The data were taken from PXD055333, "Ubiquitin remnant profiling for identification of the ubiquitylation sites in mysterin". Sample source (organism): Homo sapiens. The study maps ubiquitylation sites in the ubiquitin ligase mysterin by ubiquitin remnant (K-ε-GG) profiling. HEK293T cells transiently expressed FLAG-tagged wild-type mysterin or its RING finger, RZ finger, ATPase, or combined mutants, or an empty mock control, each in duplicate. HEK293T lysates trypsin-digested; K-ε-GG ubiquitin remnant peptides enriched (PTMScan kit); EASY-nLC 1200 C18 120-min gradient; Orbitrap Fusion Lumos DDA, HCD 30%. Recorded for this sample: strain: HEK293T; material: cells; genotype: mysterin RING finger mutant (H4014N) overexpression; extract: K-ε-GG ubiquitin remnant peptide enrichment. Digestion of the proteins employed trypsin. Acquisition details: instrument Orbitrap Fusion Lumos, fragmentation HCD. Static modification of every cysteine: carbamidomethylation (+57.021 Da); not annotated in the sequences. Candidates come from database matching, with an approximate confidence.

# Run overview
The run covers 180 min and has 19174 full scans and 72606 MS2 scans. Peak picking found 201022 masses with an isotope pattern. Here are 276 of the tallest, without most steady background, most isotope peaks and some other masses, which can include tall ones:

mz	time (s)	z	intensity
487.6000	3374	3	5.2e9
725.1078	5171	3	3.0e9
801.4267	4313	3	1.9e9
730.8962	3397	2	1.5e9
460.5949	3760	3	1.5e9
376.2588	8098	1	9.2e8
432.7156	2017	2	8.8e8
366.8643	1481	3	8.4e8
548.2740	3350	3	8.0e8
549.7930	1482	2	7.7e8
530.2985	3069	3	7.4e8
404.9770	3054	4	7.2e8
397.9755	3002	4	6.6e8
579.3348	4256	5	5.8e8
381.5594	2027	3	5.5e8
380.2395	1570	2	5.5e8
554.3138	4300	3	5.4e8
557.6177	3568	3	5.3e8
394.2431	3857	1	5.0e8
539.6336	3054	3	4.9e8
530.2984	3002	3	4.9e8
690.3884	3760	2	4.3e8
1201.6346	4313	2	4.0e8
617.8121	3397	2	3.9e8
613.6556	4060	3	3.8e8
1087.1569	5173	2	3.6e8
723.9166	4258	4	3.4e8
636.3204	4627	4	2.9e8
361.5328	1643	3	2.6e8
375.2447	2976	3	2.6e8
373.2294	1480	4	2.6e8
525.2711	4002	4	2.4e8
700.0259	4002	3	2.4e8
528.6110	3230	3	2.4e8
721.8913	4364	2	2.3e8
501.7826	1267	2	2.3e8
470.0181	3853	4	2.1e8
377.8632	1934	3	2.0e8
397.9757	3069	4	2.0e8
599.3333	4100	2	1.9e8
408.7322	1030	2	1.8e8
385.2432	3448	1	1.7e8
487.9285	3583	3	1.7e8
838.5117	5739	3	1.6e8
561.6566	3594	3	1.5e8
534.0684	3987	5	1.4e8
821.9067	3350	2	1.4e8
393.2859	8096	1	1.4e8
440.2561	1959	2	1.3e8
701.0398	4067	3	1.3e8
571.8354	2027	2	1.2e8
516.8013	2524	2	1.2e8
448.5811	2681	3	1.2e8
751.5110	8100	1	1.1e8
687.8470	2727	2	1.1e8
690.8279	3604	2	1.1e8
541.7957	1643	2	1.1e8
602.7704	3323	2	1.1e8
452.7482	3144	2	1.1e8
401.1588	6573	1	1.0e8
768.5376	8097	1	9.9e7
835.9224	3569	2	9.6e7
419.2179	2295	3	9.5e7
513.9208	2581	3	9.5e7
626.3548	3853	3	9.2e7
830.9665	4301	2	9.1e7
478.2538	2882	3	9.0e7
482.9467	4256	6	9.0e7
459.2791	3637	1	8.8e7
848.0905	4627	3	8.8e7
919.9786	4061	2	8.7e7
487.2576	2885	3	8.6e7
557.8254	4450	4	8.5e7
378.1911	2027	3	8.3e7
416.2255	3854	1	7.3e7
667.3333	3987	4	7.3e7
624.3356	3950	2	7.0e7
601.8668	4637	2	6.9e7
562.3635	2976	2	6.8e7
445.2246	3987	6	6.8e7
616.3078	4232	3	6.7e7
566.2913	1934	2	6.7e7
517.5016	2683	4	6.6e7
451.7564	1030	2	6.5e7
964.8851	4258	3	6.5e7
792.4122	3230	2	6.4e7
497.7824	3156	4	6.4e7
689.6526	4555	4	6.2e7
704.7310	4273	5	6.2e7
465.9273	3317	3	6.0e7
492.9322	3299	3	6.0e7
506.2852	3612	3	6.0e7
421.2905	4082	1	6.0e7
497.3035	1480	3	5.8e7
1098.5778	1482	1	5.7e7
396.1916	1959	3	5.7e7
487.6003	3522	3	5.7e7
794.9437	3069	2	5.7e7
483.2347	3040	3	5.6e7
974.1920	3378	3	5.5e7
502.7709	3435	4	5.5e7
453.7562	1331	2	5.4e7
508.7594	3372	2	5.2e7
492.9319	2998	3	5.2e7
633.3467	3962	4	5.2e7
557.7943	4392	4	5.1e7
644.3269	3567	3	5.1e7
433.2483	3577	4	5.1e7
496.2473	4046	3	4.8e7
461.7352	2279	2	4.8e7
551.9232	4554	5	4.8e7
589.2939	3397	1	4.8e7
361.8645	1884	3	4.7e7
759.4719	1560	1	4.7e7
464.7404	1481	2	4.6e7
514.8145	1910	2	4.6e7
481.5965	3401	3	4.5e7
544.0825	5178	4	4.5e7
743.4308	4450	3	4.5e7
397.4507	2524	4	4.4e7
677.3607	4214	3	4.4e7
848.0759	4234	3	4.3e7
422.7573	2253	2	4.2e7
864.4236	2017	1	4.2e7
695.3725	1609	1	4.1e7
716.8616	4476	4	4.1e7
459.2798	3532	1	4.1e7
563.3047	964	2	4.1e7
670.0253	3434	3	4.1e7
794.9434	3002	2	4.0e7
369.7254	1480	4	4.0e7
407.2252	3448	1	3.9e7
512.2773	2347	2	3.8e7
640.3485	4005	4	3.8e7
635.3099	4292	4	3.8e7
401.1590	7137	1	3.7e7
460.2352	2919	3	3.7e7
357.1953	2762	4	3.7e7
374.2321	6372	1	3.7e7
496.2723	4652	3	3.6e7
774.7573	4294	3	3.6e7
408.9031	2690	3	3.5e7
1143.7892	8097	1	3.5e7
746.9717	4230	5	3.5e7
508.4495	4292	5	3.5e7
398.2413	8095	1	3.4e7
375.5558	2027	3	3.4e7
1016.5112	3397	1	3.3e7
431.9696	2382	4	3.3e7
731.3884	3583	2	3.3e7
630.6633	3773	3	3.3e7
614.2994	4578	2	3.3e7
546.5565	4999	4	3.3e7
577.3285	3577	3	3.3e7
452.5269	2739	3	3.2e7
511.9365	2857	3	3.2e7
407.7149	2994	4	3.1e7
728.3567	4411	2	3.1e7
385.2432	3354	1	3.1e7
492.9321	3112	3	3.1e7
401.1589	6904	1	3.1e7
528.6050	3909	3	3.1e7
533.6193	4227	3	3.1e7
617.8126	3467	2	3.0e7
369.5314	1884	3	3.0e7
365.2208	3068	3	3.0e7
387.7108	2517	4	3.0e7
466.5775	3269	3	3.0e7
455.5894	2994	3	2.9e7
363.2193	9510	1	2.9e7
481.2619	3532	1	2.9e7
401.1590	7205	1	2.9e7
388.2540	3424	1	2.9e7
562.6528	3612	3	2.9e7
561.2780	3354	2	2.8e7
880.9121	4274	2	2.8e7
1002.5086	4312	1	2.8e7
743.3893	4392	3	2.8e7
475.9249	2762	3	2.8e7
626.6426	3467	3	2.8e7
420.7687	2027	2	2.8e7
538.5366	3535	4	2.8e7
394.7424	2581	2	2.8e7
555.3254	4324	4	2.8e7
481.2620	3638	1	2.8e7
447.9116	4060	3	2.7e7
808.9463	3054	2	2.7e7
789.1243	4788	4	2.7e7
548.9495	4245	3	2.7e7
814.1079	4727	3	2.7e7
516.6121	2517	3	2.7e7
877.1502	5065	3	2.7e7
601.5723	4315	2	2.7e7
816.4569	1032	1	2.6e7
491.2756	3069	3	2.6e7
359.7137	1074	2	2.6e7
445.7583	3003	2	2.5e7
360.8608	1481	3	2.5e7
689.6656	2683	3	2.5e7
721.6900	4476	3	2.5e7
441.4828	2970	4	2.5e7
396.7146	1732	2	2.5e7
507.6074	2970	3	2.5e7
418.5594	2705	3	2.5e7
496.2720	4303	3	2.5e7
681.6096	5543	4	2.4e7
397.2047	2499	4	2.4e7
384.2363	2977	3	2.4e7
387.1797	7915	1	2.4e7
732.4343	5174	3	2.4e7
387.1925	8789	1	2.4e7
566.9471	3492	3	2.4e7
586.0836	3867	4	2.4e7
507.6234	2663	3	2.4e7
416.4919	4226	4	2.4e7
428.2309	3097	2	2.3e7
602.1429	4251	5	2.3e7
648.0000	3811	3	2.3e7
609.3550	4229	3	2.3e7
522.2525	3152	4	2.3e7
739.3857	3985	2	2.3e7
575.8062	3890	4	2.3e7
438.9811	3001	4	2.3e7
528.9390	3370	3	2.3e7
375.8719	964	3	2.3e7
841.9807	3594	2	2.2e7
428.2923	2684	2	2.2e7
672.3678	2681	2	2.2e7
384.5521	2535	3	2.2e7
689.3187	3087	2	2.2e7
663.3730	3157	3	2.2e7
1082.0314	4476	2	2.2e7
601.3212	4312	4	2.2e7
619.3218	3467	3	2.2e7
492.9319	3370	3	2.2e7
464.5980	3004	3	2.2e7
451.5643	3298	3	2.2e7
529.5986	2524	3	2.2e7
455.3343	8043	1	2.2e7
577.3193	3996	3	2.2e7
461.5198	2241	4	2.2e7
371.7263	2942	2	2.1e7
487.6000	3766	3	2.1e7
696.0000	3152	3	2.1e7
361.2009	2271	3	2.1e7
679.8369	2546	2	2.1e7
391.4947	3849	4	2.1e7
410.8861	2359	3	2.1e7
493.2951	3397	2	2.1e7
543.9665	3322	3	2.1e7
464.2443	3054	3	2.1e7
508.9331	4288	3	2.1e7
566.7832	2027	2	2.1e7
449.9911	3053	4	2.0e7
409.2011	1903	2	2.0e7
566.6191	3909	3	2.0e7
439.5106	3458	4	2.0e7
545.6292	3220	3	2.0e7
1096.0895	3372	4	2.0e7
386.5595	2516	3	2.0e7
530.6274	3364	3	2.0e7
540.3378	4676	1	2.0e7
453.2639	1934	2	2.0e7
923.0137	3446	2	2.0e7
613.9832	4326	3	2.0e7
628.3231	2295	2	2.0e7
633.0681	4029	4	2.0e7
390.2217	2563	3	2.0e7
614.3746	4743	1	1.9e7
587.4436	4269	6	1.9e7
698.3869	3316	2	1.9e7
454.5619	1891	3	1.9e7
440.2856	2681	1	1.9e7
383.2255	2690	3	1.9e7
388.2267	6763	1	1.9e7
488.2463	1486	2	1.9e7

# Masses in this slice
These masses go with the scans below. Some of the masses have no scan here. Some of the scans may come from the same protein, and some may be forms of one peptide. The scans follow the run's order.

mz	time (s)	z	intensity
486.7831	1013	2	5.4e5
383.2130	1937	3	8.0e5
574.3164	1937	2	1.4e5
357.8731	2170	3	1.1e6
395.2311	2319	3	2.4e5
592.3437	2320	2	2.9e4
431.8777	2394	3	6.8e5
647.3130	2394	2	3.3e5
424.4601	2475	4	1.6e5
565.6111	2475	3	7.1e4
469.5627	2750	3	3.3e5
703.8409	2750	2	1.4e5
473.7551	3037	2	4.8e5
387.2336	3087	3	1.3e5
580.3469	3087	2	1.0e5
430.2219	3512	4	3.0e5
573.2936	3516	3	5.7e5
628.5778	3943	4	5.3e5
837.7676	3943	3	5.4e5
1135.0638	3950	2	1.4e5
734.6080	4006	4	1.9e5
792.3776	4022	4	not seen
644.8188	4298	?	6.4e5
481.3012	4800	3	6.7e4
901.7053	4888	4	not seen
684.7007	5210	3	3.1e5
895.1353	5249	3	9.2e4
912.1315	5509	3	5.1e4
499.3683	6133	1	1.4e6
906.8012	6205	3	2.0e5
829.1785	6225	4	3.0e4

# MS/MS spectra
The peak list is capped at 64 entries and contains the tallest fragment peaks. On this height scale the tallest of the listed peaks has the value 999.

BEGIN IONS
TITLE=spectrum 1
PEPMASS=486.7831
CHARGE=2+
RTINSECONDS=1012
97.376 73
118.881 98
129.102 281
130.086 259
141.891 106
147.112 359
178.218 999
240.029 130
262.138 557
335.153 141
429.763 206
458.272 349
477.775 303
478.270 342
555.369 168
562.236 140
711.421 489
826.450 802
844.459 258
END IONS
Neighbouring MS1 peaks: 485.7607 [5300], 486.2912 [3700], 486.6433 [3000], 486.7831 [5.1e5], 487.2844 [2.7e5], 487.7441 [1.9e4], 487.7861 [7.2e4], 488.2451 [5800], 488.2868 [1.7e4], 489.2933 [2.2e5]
Best match: KRSPK(+114.04)DK
Assignment confidence: tentative, 50%
Alternatives: K(+114.04)RSPKDK - speculative, 10%
Positional isomers that this scan does not fully resolve.
From: [F-actin]-monooxygenase MICAL3 (MICAL3, Q7RTP6), if the peptide is right
Annotation, assuming the first:
- y1-H2O, 129.102
- y1-NH3, 130.086
- y1, 147.112
- y2, 262.138
- prec-H2O^2, 477.775
- prec-NH3^2, 478.270
- b5, 711.421
- b6, 826.450
- y6, 844.459

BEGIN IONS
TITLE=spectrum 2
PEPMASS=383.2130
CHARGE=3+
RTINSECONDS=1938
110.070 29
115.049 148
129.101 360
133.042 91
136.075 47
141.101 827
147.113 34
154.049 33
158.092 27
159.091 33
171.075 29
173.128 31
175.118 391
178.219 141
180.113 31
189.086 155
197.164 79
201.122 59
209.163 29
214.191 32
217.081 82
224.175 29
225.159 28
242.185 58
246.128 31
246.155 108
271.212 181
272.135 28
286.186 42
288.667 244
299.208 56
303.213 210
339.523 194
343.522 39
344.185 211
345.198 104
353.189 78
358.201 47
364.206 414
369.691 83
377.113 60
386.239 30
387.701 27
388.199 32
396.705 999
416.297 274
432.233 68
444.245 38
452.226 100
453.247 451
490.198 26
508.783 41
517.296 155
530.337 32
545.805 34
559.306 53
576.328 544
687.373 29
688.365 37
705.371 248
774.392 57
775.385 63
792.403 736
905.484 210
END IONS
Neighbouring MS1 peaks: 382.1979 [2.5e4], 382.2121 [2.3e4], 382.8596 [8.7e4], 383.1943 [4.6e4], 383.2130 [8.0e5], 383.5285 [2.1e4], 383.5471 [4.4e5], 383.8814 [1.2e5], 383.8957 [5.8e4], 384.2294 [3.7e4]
Best match: K(+114.04)LSECLKR
Assignment confidence: firm, 99%
From: Apoptosis regulator BAX (BAX, Q07812)
Annotation:
- imm C(cam), 133.042
- y1-NH3, 158.092
- int(LS-CO), 173.128
- y1, 175.118
- int(SE-CO), 189.086
- int(LS), 201.122
- int(LK-CO), 214.191
- int(SE), 217.081
- int(LK), 242.185
- y2-NH3, 286.186
- y4^2, 288.667
- y2, 303.213
- y5-H2O^2, 344.185
- y5^2, 353.189
- int(SEC), 377.113
- y6-H2O^2, 387.701
- y6^2, 396.705
- y3, 416.297
- y7-H2O^2, 444.245
- y7^2, 453.247
- int(LSEC), 490.198
- y4-NH3, 559.306
- y4, 576.328
- y5, 705.371
- y6-H2O, 774.392
- y6, 792.403
- y7, 905.484

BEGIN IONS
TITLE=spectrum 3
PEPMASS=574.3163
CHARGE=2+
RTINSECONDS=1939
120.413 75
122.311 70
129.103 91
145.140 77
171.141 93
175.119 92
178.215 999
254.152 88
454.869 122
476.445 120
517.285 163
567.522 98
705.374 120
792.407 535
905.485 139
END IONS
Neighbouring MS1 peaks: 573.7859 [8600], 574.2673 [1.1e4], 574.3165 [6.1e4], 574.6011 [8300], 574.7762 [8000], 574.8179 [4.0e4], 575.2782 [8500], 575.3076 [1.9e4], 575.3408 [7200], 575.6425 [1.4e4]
Same neutral mass as scan 2, at another charge and at about the same time. Recurring here: scan 2's y1, y5, y6 and y7.
Best match: K(+114.04)LSECLKR
Assignment confidence: firm, 99%
From: Apoptosis regulator BAX (BAX, Q07812)
Annotation:
- y1, 175.119
- y5, 705.374
- y6, 792.407
- y7, 905.485

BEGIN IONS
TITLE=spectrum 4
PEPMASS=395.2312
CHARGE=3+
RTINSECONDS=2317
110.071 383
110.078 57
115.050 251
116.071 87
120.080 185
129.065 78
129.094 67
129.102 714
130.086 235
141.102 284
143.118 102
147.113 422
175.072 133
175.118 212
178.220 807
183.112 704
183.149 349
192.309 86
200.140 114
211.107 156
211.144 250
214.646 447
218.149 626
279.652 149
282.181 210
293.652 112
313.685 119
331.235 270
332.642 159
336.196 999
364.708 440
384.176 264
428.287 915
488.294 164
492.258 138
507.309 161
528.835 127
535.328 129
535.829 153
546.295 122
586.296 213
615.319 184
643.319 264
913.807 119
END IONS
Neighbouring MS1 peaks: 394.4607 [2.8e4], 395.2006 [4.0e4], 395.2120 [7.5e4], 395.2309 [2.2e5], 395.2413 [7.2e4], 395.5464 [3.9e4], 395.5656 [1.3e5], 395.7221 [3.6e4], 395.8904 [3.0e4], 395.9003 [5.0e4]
Best match: DRK(+114.04)EIPLAK
Assignment confidence: good, 90%
From: DNA replication licensing factor MCM6 (MCM6, Q14566)
Annotation:
- y1-H2O, 129.102
- y1-NH3, 130.086
- y1, 147.113
- y2-H2O, 200.140
- y4^2, 214.646
- y2, 218.149
- int(PLA), 282.181
- y3, 331.235
- y4, 428.287
- a4, 615.319
- b4, 643.319

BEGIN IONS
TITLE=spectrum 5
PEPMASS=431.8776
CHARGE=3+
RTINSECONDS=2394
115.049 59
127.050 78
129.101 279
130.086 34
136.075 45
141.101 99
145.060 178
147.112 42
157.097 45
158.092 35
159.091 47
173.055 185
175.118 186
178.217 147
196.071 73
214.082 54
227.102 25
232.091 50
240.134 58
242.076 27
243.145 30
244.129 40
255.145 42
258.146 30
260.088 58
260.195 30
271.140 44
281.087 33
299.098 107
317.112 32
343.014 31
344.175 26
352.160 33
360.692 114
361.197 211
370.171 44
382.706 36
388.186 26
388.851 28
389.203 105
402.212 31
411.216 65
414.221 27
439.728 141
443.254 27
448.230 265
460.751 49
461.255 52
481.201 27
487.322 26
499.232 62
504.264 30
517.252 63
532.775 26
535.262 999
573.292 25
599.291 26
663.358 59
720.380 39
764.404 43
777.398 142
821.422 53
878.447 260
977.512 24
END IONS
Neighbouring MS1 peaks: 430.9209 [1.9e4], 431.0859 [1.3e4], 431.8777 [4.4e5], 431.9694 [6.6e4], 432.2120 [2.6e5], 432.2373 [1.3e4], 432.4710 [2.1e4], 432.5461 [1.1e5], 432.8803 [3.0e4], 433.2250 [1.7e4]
Best match: DGSGVTK(+114.04)SSWR
Assignment confidence: firm, 99%
From: DNA replication licensing factor MCM6 (MCM6, Q14566)
Annotation:
- int(GV-CO), 129.101
- a2, 145.060
- int(GV), 157.097
- y1-NH3, 158.092
- imm W, 159.091
- b2, 173.055
- y1, 175.118
- a3, 232.091
- int(GVT-H2O), 240.134
- b3-H2O, 242.076
- int(SGV), 244.129
- int(GVT), 258.146
- b3, 260.088
- b4-H2O, 299.098
- b4, 317.112
- y2-NH3, 344.175
- y2, 361.197
- y5^2, 389.203
- y6^2, 439.728
- y3, 448.230
- y4-H2O, 517.252
- y4, 535.262
- y5, 777.398
- y6, 878.447
- y7, 977.512

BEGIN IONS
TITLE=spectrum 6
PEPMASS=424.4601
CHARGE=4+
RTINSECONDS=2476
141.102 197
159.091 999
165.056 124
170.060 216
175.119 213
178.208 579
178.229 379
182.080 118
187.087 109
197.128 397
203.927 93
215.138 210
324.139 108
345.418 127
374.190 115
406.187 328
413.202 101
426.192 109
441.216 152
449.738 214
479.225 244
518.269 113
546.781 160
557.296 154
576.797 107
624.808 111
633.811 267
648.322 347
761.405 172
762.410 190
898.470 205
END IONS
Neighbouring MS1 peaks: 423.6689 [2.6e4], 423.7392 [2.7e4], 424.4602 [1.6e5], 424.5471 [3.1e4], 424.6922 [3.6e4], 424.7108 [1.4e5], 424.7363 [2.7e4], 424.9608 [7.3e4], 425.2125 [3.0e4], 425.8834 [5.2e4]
Best match: ELWSSGHHLK(+114.04)ACR
Assignment confidence: firm, 99%
From: WD repeat-containing protein 55 (WDR55, Q9H6Y2)
Annotation:
- imm W, 159.091
- y1, 175.119
- a2, 215.138
- y3, 406.187
- y6^2, 449.738
- y7^2, 518.269
- y8^2, 546.781
- y10-H2O^2, 624.808
- y10^2, 633.811
- y4, 648.322
- y5, 761.405
- y6, 898.470

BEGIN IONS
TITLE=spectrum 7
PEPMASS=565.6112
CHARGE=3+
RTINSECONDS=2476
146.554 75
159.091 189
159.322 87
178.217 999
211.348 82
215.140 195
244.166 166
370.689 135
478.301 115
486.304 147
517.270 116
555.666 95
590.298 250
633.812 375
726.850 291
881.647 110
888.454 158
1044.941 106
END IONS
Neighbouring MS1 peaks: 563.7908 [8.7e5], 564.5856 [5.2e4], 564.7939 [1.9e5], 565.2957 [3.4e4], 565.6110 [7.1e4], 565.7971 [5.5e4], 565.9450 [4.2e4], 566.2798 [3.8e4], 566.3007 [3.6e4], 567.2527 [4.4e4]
Best match: ELWSSGHHLK(+114.04)ACR
Assignment confidence: good, 90%
From: WD repeat-containing protein 55 (WDR55, Q9H6Y2)
Annotation:
- imm W, 159.091
- a2, 215.140
- y9^2, 590.298
- y10^2, 633.812
- y11^2, 726.850

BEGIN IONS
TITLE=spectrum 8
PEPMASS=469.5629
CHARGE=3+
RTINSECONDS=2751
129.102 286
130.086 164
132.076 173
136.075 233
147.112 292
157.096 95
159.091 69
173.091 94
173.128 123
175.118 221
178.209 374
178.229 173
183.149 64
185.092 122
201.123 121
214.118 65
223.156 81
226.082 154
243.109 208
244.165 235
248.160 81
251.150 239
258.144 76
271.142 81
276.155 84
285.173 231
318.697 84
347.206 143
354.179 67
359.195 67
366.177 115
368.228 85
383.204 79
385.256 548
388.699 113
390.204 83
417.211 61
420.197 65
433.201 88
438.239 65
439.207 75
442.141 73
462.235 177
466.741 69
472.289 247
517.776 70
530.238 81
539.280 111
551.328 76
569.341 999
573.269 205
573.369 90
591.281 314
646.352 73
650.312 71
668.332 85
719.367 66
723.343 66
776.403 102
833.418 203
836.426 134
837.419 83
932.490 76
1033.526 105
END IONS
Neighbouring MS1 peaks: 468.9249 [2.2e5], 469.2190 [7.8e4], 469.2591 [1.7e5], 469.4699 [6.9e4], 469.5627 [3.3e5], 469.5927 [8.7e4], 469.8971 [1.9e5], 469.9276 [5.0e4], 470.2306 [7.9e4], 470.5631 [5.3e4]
Best match: NQMTVK(+114.04)EWEK
Assignment confidence: firm, 99%
From: DNA replication licensing factor MCM6 (MCM6, Q14566)
Annotation:
- y1-H2O, 129.102
- y1-NH3, 130.086
- y1, 147.112
- imm W, 159.091
- b2-NH3, 226.082
- b2, 243.109
- y2-H2O, 258.144
- y2, 276.155
- y5^2, 417.211
- y3, 462.235
- y6^2, 466.741
- y4-H2O, 573.269
- y4, 591.281
- y5, 833.418
- y6, 932.490
- y7, 1033.526

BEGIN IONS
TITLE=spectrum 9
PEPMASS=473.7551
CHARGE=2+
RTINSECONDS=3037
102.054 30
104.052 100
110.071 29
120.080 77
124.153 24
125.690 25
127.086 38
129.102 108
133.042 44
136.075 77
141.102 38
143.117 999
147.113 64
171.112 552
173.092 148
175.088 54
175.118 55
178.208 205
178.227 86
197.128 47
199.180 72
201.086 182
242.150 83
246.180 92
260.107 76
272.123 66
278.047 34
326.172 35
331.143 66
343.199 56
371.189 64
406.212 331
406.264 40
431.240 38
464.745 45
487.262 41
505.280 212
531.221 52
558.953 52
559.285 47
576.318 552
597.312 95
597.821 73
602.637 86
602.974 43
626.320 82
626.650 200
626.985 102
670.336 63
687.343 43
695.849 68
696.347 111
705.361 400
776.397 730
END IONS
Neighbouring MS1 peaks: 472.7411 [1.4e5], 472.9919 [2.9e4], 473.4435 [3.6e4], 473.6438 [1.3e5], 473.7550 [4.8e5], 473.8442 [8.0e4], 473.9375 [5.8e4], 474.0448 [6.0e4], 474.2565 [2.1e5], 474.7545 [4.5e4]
Best match: GLAEAVCVK
Assignment confidence: firm, 99%
From: Rho family-interacting cell polarization regulator 1 (RIPOR1, Q6ZS17)
Annotation:
- imm E, 102.054
- y1-H2O, 129.102
- imm C(cam), 133.042
- a2, 143.117
- y1, 147.113
- b2, 171.112
- int(AE-CO), 173.092
- int(AE), 201.086
- b3, 242.150
- y2, 246.180
- int(VC), 260.107
- int(AEA), 272.123
- int(AVC), 331.143
- a4, 343.199
- b4, 371.189
- y3, 406.212
- prec-H2O^2, 464.745
- y4, 505.280
- y5-NH3, 559.285
- y5, 576.318
- y6-H2O, 687.343
- y6, 705.361
- y7, 776.397

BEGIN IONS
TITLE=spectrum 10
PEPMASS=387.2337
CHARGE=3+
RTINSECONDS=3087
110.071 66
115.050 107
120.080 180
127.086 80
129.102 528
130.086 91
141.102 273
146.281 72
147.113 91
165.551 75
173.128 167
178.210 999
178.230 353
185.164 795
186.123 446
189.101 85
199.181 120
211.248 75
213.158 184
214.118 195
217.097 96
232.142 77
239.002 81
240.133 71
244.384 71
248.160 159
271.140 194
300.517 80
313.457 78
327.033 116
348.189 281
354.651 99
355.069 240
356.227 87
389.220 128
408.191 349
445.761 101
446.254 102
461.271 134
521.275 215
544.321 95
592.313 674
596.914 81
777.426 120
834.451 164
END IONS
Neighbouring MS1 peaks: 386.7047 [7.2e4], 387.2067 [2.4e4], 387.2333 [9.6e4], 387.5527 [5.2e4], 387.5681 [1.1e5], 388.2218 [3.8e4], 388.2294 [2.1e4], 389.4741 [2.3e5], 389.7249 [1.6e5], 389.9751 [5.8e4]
Best match: LVLK(+114.04)ALCTK
Assignment confidence: firm, 99%
From: Apoptosis regulator BAX (BAX, Q07812)
Annotation:
- y1-H2O, 129.102
- y1-NH3, 130.086
- y1, 147.113
- a2, 185.164
- b2, 213.158
- y2, 248.160
- y3, 408.191
- y4, 521.275
- y5, 592.313
- y6, 834.451

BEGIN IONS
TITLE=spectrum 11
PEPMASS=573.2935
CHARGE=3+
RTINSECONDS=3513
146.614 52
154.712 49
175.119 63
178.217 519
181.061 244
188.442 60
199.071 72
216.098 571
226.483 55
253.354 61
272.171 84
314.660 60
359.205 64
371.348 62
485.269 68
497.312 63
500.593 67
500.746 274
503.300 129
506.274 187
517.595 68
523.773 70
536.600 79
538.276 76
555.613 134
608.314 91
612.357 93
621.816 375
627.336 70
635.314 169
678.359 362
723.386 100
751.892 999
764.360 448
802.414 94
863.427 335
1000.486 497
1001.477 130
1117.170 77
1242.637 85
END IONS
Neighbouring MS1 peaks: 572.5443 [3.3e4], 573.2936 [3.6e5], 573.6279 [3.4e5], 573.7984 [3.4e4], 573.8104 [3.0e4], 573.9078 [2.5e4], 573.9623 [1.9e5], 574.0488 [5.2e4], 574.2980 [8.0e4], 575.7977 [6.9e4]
Best match: SQFLK(+114.04)HVEEFSPR
Assignment confidence: firm, 99%
From: DNA replication licensing factor MCM6 (MCM6, Q14566)
Annotation:
- y1, 175.119
- b2-NH3, 199.071
- b2, 216.098
- y2, 272.171
- y3, 359.205
- y8^2, 500.746
- int(FLK(+114.04)), 503.300
- y4, 506.274
- int(K(+114.04)HVE), 608.314
- y9^2, 621.816
- y5, 635.314
- y10^2, 678.359
- y11^2, 751.892
- y6, 764.360
- y7, 863.427
- y8, 1000.486
- y9, 1242.637

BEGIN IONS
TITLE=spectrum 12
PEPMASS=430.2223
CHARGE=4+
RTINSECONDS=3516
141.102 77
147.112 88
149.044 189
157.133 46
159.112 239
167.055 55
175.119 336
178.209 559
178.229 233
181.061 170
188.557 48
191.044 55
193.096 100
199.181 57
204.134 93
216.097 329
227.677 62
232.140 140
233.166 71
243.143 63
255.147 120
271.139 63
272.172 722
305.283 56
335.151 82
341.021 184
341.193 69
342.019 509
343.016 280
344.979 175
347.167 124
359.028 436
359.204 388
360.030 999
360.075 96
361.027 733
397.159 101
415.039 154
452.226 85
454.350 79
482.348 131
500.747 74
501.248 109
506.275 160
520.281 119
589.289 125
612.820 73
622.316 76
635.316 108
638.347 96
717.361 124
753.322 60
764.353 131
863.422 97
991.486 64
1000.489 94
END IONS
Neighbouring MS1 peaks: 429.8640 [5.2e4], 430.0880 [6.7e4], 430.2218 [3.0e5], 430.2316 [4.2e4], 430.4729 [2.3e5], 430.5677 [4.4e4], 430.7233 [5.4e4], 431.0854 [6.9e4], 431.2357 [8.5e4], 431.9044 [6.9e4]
The same neutral mass as scan 11, at another charge and at about the same time. Shared peaks include that scan's y2, y3, y4, y5, y6, y7, y8 and y8^2.
Best match: SQFLK(+114.04)HVEEFSPR
Assignment confidence: firm, 99%
From: DNA replication licensing factor MCM6 (MCM6, Q14566)
Annotation:
- y1, 175.119
- b2, 216.097
- y2-NH3, 255.147
- y2, 272.172
- y3-H2O, 341.193
- y3, 359.204
- y8^2, 500.747
- y4, 506.275
- y5, 635.316
- y6, 764.353
- y7, 863.422
- y8, 1000.489

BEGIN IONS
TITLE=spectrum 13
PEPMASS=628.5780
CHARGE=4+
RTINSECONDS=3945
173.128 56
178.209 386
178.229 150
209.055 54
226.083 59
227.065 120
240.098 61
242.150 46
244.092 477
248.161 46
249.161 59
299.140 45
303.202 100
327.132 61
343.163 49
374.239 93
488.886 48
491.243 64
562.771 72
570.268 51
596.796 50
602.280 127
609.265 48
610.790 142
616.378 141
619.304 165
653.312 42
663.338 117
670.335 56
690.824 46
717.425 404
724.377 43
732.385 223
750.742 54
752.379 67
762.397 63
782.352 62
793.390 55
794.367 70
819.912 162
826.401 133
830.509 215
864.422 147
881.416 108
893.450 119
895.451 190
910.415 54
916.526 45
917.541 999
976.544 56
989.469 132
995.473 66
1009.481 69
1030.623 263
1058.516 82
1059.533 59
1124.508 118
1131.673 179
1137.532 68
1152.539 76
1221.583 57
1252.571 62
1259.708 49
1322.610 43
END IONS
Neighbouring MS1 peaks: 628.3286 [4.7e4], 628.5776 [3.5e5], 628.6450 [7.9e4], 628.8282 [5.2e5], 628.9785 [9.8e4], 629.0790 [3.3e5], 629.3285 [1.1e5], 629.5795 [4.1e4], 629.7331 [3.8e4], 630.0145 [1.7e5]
Best match: DQVAIHEAMEQQTISITK(+114.04)AGVK
Assignment confidence: firm, 99%
From: DNA replication licensing factor MCM6 (MCM6, Q14566)
Annotation:
- b2-H2O, 226.083
- b2-NH3, 227.065
- b2, 244.092
- y3, 303.202
- b3, 343.163
- y4, 374.239
- y5, 616.378
- b12^2, 690.824
- y6, 717.425
- b7, 793.390
- y7, 830.509
- b8, 864.422
- y8, 917.541
- b9, 995.473
- y9, 1030.623
- b10, 1124.508
- y10, 1131.673
- b11, 1252.571

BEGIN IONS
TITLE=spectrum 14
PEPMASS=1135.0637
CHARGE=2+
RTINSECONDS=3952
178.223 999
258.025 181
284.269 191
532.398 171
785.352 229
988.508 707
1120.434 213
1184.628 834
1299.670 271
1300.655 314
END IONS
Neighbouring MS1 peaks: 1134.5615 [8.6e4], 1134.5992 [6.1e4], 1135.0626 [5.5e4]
Best match: MGGEAPELALDPVPQDASTK(+114.04)K picked at isotope +1
Assignment confidence: tentative, 55%
From: Apoptosis regulator BAX (BAX, Q07812), if the peptide is right
Annotation:
- b8, 785.352
- y8, 988.508
- y10, 1184.628
- y11, 1299.670

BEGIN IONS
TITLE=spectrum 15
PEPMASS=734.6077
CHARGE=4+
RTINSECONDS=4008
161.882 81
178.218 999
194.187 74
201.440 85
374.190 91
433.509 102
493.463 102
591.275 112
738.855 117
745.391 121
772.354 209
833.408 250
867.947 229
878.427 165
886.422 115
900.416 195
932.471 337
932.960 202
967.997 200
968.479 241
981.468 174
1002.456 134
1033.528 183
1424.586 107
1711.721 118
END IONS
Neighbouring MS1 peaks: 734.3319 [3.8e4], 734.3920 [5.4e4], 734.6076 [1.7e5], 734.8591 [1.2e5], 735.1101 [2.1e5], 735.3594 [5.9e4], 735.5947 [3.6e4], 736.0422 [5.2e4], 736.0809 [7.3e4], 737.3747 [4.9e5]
Compared with scan 8, this peptide measures about 1528.73 Da heavier. Recurring here: that scan's y4, y5, y6 and y7.
Best match: ELRDEEQTAESIKNQMTVK(+114.04)EWEK
Assignment confidence: good, 90%
From: DNA replication licensing factor MCM6 (MCM6, Q14566)
Annotation:
- y4, 591.275
- b6, 772.354
- y5, 833.408
- y13^2, 867.947
- b15^2, 886.422
- b7, 900.416
- y6, 932.471
- y15^2, 967.997
- b17^2, 1002.456
- y7, 1033.528

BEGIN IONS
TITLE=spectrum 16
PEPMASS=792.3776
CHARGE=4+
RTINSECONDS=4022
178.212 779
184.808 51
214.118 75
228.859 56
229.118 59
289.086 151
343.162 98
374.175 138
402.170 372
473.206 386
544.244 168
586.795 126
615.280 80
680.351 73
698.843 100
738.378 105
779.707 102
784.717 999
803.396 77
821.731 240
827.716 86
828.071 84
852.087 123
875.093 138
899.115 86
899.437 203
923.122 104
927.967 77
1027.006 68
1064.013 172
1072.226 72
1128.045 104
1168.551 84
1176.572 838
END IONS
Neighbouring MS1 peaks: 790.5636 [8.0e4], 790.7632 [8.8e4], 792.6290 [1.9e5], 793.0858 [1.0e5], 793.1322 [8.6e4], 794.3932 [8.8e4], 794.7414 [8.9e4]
Best match: (+42.01)-MDLAAAAEPGAGSQHLEVRDEVAEK(+114.04)CQK
Assignment confidence: fair, 80%
Alternatives: (+42.01)-MDLAAAAEPGAGSQHLEVRDEVAEKCQK(+114.04) - speculative, 10%
Positional isomers that this scan does not fully resolve.
From: DNA replication licensing factor MCM6 (MCM6, Q14566)
Annotation, assuming the first:
- int(AAA), 214.118
- int(DL), 229.118
- b2, 289.086
- int(AAAE), 343.162
- a3, 374.175
- b3, 402.170
- b4, 473.206
- b5, 544.244
- b6, 615.280
- y20^3, 784.717
- y23^3, 875.093
- y14^2, 927.967
- y17^2, 1064.013
- y19^2, 1128.045
- y20^2, 1176.572

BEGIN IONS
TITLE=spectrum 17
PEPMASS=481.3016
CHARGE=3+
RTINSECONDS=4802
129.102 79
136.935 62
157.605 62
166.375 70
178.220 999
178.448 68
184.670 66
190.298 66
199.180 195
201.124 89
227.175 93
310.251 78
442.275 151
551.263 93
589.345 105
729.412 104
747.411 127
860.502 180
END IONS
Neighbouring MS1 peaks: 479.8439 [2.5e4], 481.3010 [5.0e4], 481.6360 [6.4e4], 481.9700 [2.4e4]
Best match: LLLK(+114.04)LGTFGPLR
Assignment confidence: good, 90%
From: Rho family-interacting cell polarization regulator 1 (RIPOR1, Q6ZS17)
Annotation:
- a2, 199.180
- b2, 227.175
- y4, 442.275
- y5, 589.345
- y7, 747.411
- y8, 860.502

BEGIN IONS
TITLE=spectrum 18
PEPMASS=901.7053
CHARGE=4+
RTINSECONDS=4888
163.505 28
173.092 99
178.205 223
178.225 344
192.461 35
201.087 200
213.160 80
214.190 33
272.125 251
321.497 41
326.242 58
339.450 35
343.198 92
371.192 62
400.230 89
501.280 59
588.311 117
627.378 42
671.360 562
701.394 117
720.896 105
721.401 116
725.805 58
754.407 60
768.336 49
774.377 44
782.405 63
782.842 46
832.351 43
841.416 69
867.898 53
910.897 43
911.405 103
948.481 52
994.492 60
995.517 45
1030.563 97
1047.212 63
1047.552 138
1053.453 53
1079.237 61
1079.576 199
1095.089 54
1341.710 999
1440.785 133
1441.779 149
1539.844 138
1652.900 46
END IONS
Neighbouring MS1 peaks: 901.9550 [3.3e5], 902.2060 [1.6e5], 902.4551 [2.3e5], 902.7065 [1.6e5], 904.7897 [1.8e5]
Best match: AEAVESAQAGDKCDFTGTLIVVPDVSK(+114.04)LSTPGAR
Assignment confidence: good, 90%
From: DNA replication licensing factor MCM6 (MCM6, Q14566)
Annotation:
- a2, 173.092
- b2, 201.087
- int(IV), 213.160
- b3, 272.125
- int(LIV), 326.242
- a4, 343.198
- b4, 371.192
- y4, 400.230
- y5, 501.280
- y6, 588.311
- y12^2, 671.360
- y7, 701.394
- y13^2, 720.896
- y13^2 isotope, 721.401
- int(PDVSK(+114.04)L), 754.407
- b16-NH3^2, 832.351
- b18-H2O^2, 910.897
- y9, 1030.563
- y12, 1341.710
- y13, 1440.785
- y13 isotope, 1441.779
- y14, 1539.844

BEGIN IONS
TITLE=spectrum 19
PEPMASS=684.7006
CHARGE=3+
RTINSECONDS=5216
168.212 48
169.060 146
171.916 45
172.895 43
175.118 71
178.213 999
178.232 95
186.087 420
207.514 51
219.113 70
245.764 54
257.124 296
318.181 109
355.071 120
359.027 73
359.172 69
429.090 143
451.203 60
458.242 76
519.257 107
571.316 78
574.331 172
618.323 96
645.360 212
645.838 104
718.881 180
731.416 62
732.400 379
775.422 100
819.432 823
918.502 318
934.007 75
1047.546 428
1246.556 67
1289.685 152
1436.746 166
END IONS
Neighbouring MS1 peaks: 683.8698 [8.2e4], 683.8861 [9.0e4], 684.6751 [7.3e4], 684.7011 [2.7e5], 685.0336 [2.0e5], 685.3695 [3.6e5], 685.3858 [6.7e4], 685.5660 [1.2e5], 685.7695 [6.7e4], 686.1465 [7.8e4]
Best match: GQAFVIFK(+114.04)EVSSATNALR
Assignment confidence: firm, 99%
From: U1 small nuclear ribonucleoprotein A (SNRPA, P09012)
Annotation:
- b2-NH3, 169.060
- y1, 175.118
- b2, 186.087
- int(AF), 219.113
- b3, 257.124
- int(AFV), 318.181
- int(FK(+114.04)E), 519.257
- y5, 574.331
- int(FK(+114.04)EV), 618.323
- y6, 645.360
- y12^2, 718.881
- y7, 732.400
- y13^2, 775.422
- y8, 819.432
- y9, 918.502
- y16^2, 934.007
- y10, 1047.546
- y11, 1289.685
- y12, 1436.746

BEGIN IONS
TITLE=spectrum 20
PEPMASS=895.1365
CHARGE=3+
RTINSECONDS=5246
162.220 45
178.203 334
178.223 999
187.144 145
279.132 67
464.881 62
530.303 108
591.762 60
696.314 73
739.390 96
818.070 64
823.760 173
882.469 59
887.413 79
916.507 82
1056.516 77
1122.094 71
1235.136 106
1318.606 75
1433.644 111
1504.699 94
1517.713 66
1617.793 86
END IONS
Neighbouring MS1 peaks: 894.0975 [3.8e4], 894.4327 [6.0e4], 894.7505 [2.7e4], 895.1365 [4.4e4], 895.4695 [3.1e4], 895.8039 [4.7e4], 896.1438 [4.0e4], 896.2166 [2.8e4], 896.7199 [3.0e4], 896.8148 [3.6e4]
Best match: TIPEASALGLILADSDEASGK(+114.04)GNLAR
Assignment confidence: good, 90%
From: PAN2-PAN3 deadenylation complex catalytic subunit PAN2 (PAN2, Q504Q3)
Annotation:
- a2, 187.144
- y5, 530.303
- y24^3, 823.760
- y8, 916.507
- y22^2, 1122.094
- y24^2, 1235.136
- y13, 1433.644
- y14, 1504.699
- y15, 1617.793

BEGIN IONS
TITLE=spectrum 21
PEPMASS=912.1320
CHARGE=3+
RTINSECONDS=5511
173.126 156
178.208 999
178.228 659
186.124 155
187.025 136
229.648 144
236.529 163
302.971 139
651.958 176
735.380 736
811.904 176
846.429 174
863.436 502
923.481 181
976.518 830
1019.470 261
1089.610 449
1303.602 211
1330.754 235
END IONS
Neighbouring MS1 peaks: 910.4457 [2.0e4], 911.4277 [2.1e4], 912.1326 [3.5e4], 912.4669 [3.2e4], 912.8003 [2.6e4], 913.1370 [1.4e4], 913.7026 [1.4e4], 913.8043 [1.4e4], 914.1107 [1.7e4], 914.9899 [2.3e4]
Best match: GGGPTSSEQIM(+15.99)K(+114.04)TGALLLQGFIQDR
Assignment confidence: good, 90%
From: Apoptosis regulator BAX (BAX, Q07812)
Annotation:
- y6, 735.380
- y7, 863.436
- y8, 976.518
- y9, 1089.610
- b12, 1303.602
- y12, 1330.754

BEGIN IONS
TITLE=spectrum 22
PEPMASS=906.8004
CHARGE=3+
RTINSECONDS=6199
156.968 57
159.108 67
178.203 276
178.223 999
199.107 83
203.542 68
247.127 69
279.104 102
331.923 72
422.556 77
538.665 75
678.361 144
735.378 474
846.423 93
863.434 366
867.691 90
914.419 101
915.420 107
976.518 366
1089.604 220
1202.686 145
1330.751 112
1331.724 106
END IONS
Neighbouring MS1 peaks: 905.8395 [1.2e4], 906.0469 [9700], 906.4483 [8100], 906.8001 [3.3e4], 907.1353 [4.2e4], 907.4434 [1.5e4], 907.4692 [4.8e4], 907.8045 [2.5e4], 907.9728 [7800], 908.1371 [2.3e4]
Against scan 21, this peptide measures about 15.99 Da lighter. Shared peaks include that scan's y6, y7, y8, y9 and y12.
Best match: GGGPTSSEQIMK(+114.04)TGALLLQGFIQDR
Assignment confidence: good, 90%
From: Apoptosis regulator BAX (BAX, Q07812)
Annotation:
- int(PT), 199.107
- y5, 678.361
- y6, 735.378
- y7, 863.434
- b10, 914.419
- b10 isotope, 915.420
- y8, 976.518
- y9, 1089.604
- y10, 1202.686
- y12, 1330.751

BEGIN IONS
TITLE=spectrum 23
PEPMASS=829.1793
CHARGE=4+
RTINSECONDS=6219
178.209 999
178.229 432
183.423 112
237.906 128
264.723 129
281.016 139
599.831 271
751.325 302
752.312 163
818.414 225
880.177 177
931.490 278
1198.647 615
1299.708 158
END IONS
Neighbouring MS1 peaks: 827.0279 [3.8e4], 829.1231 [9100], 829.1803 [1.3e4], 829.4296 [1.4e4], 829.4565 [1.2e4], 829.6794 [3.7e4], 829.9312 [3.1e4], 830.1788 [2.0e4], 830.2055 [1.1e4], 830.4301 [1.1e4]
Best match: FMCAQLPNPVLDSISIIDTPGILSGEK(+114.04)QR
Assignment confidence: tentative, 60%
From: EH domain-containing protein 1 (EHD1, Q9H4M9), if the peptide is right
Annotation:
- y10^2, 599.831
- b6, 751.325
- y6, 818.414
- y7, 931.490
- y10, 1198.647
- y11, 1299.708

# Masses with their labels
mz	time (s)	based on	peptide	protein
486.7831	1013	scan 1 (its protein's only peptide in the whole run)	KRSPK(+114.04)DK (only a guess)	MICAL3, if the peptide is right (rests on one peptide)
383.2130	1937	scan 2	K(+114.04)LSECLKR	BAX
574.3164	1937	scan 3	K(+114.04)LSECLKR	BAX
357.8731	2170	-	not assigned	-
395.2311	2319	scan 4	DRK(+114.04)EIPLAK	MCM6
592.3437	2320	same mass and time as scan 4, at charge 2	DRK(+114.04)EIPLAK	MCM6
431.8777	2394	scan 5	DGSGVTK(+114.04)SSWR	MCM6
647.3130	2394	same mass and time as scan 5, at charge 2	DGSGVTK(+114.04)SSWR	MCM6
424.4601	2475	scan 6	ELWSSGHHLK(+114.04)ACR	WDR55
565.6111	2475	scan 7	ELWSSGHHLK(+114.04)ACR	WDR55
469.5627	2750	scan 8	NQMTVK(+114.04)EWEK	MCM6
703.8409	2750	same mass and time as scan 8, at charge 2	NQMTVK(+114.04)EWEK	MCM6
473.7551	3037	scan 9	GLAEAVCVK	RIPOR1
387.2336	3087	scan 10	LVLK(+114.04)ALCTK	BAX
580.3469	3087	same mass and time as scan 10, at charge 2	LVLK(+114.04)ALCTK	BAX
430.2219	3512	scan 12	SQFLK(+114.04)HVEEFSPR	MCM6
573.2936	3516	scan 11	SQFLK(+114.04)HVEEFSPR	MCM6
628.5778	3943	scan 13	DQVAIHEAMEQQTISITK(+114.04)AGVK	MCM6
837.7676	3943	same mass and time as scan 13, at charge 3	DQVAIHEAMEQQTISITK(+114.04)AGVK	MCM6
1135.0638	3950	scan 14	MGGEAPELALDPVPQDASTK(+114.04)K picked at isotope +1 (uncertain)	BAX, if the peptide is right
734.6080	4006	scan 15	ELRDEEQTAESIKNQMTVK(+114.04)EWEK	MCM6
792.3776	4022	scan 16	(+42.01)-MDLAAAAEPGAGSQHLEVRDEVAEK(+114.04)CQK (site uncertain)	MCM6
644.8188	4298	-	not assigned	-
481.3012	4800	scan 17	LLLK(+114.04)LGTFGPLR	RIPOR1
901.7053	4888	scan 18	AEAVESAQAGDKCDFTGTLIVVPDVSK(+114.04)LSTPGAR	MCM6
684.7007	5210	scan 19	GQAFVIFK(+114.04)EVSSATNALR	SNRPA
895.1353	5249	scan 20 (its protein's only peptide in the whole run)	TIPEASALGLILADSDEASGK(+114.04)GNLAR	PAN2 (rests on one peptide)
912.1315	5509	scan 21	GGGPTSSEQIM(+15.99)K(+114.04)TGALLLQGFIQDR	BAX
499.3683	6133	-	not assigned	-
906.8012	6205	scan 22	GGGPTSSEQIMK(+114.04)TGALLLQGFIQDR	BAX
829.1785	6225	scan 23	FMCAQLPNPVLDSISIIDTPGILSGEK(+114.04)QR (uncertain)	EHD1, if the peptide is right

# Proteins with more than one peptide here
- Scans 2, 3, 10, 21 and 22: 3 peptides of Apoptosis regulator BAX (BAX, Q07812). These scans cover residues 10-34, 58-65 and 120-128 of its 192 residues. Scan 14 may belong here too.
- Scans 4, 5, 8, 11, 12, 13, 15, 16 and 18: 8 peptides of DNA replication licensing factor MCM6 (MCM6, Q14566). These scans cover residues 1-28, 100-108, 230-263, 314-336, 403-415, 469-490 and 605-615 of its 821 residues.
- Scans 9 and 17: 2 peptides of Rho family-interacting cell polarization regulator 1 (RIPOR1, Q6ZS17). These scans cover residues 913-924 and 1010-1018 of its 1223 residues.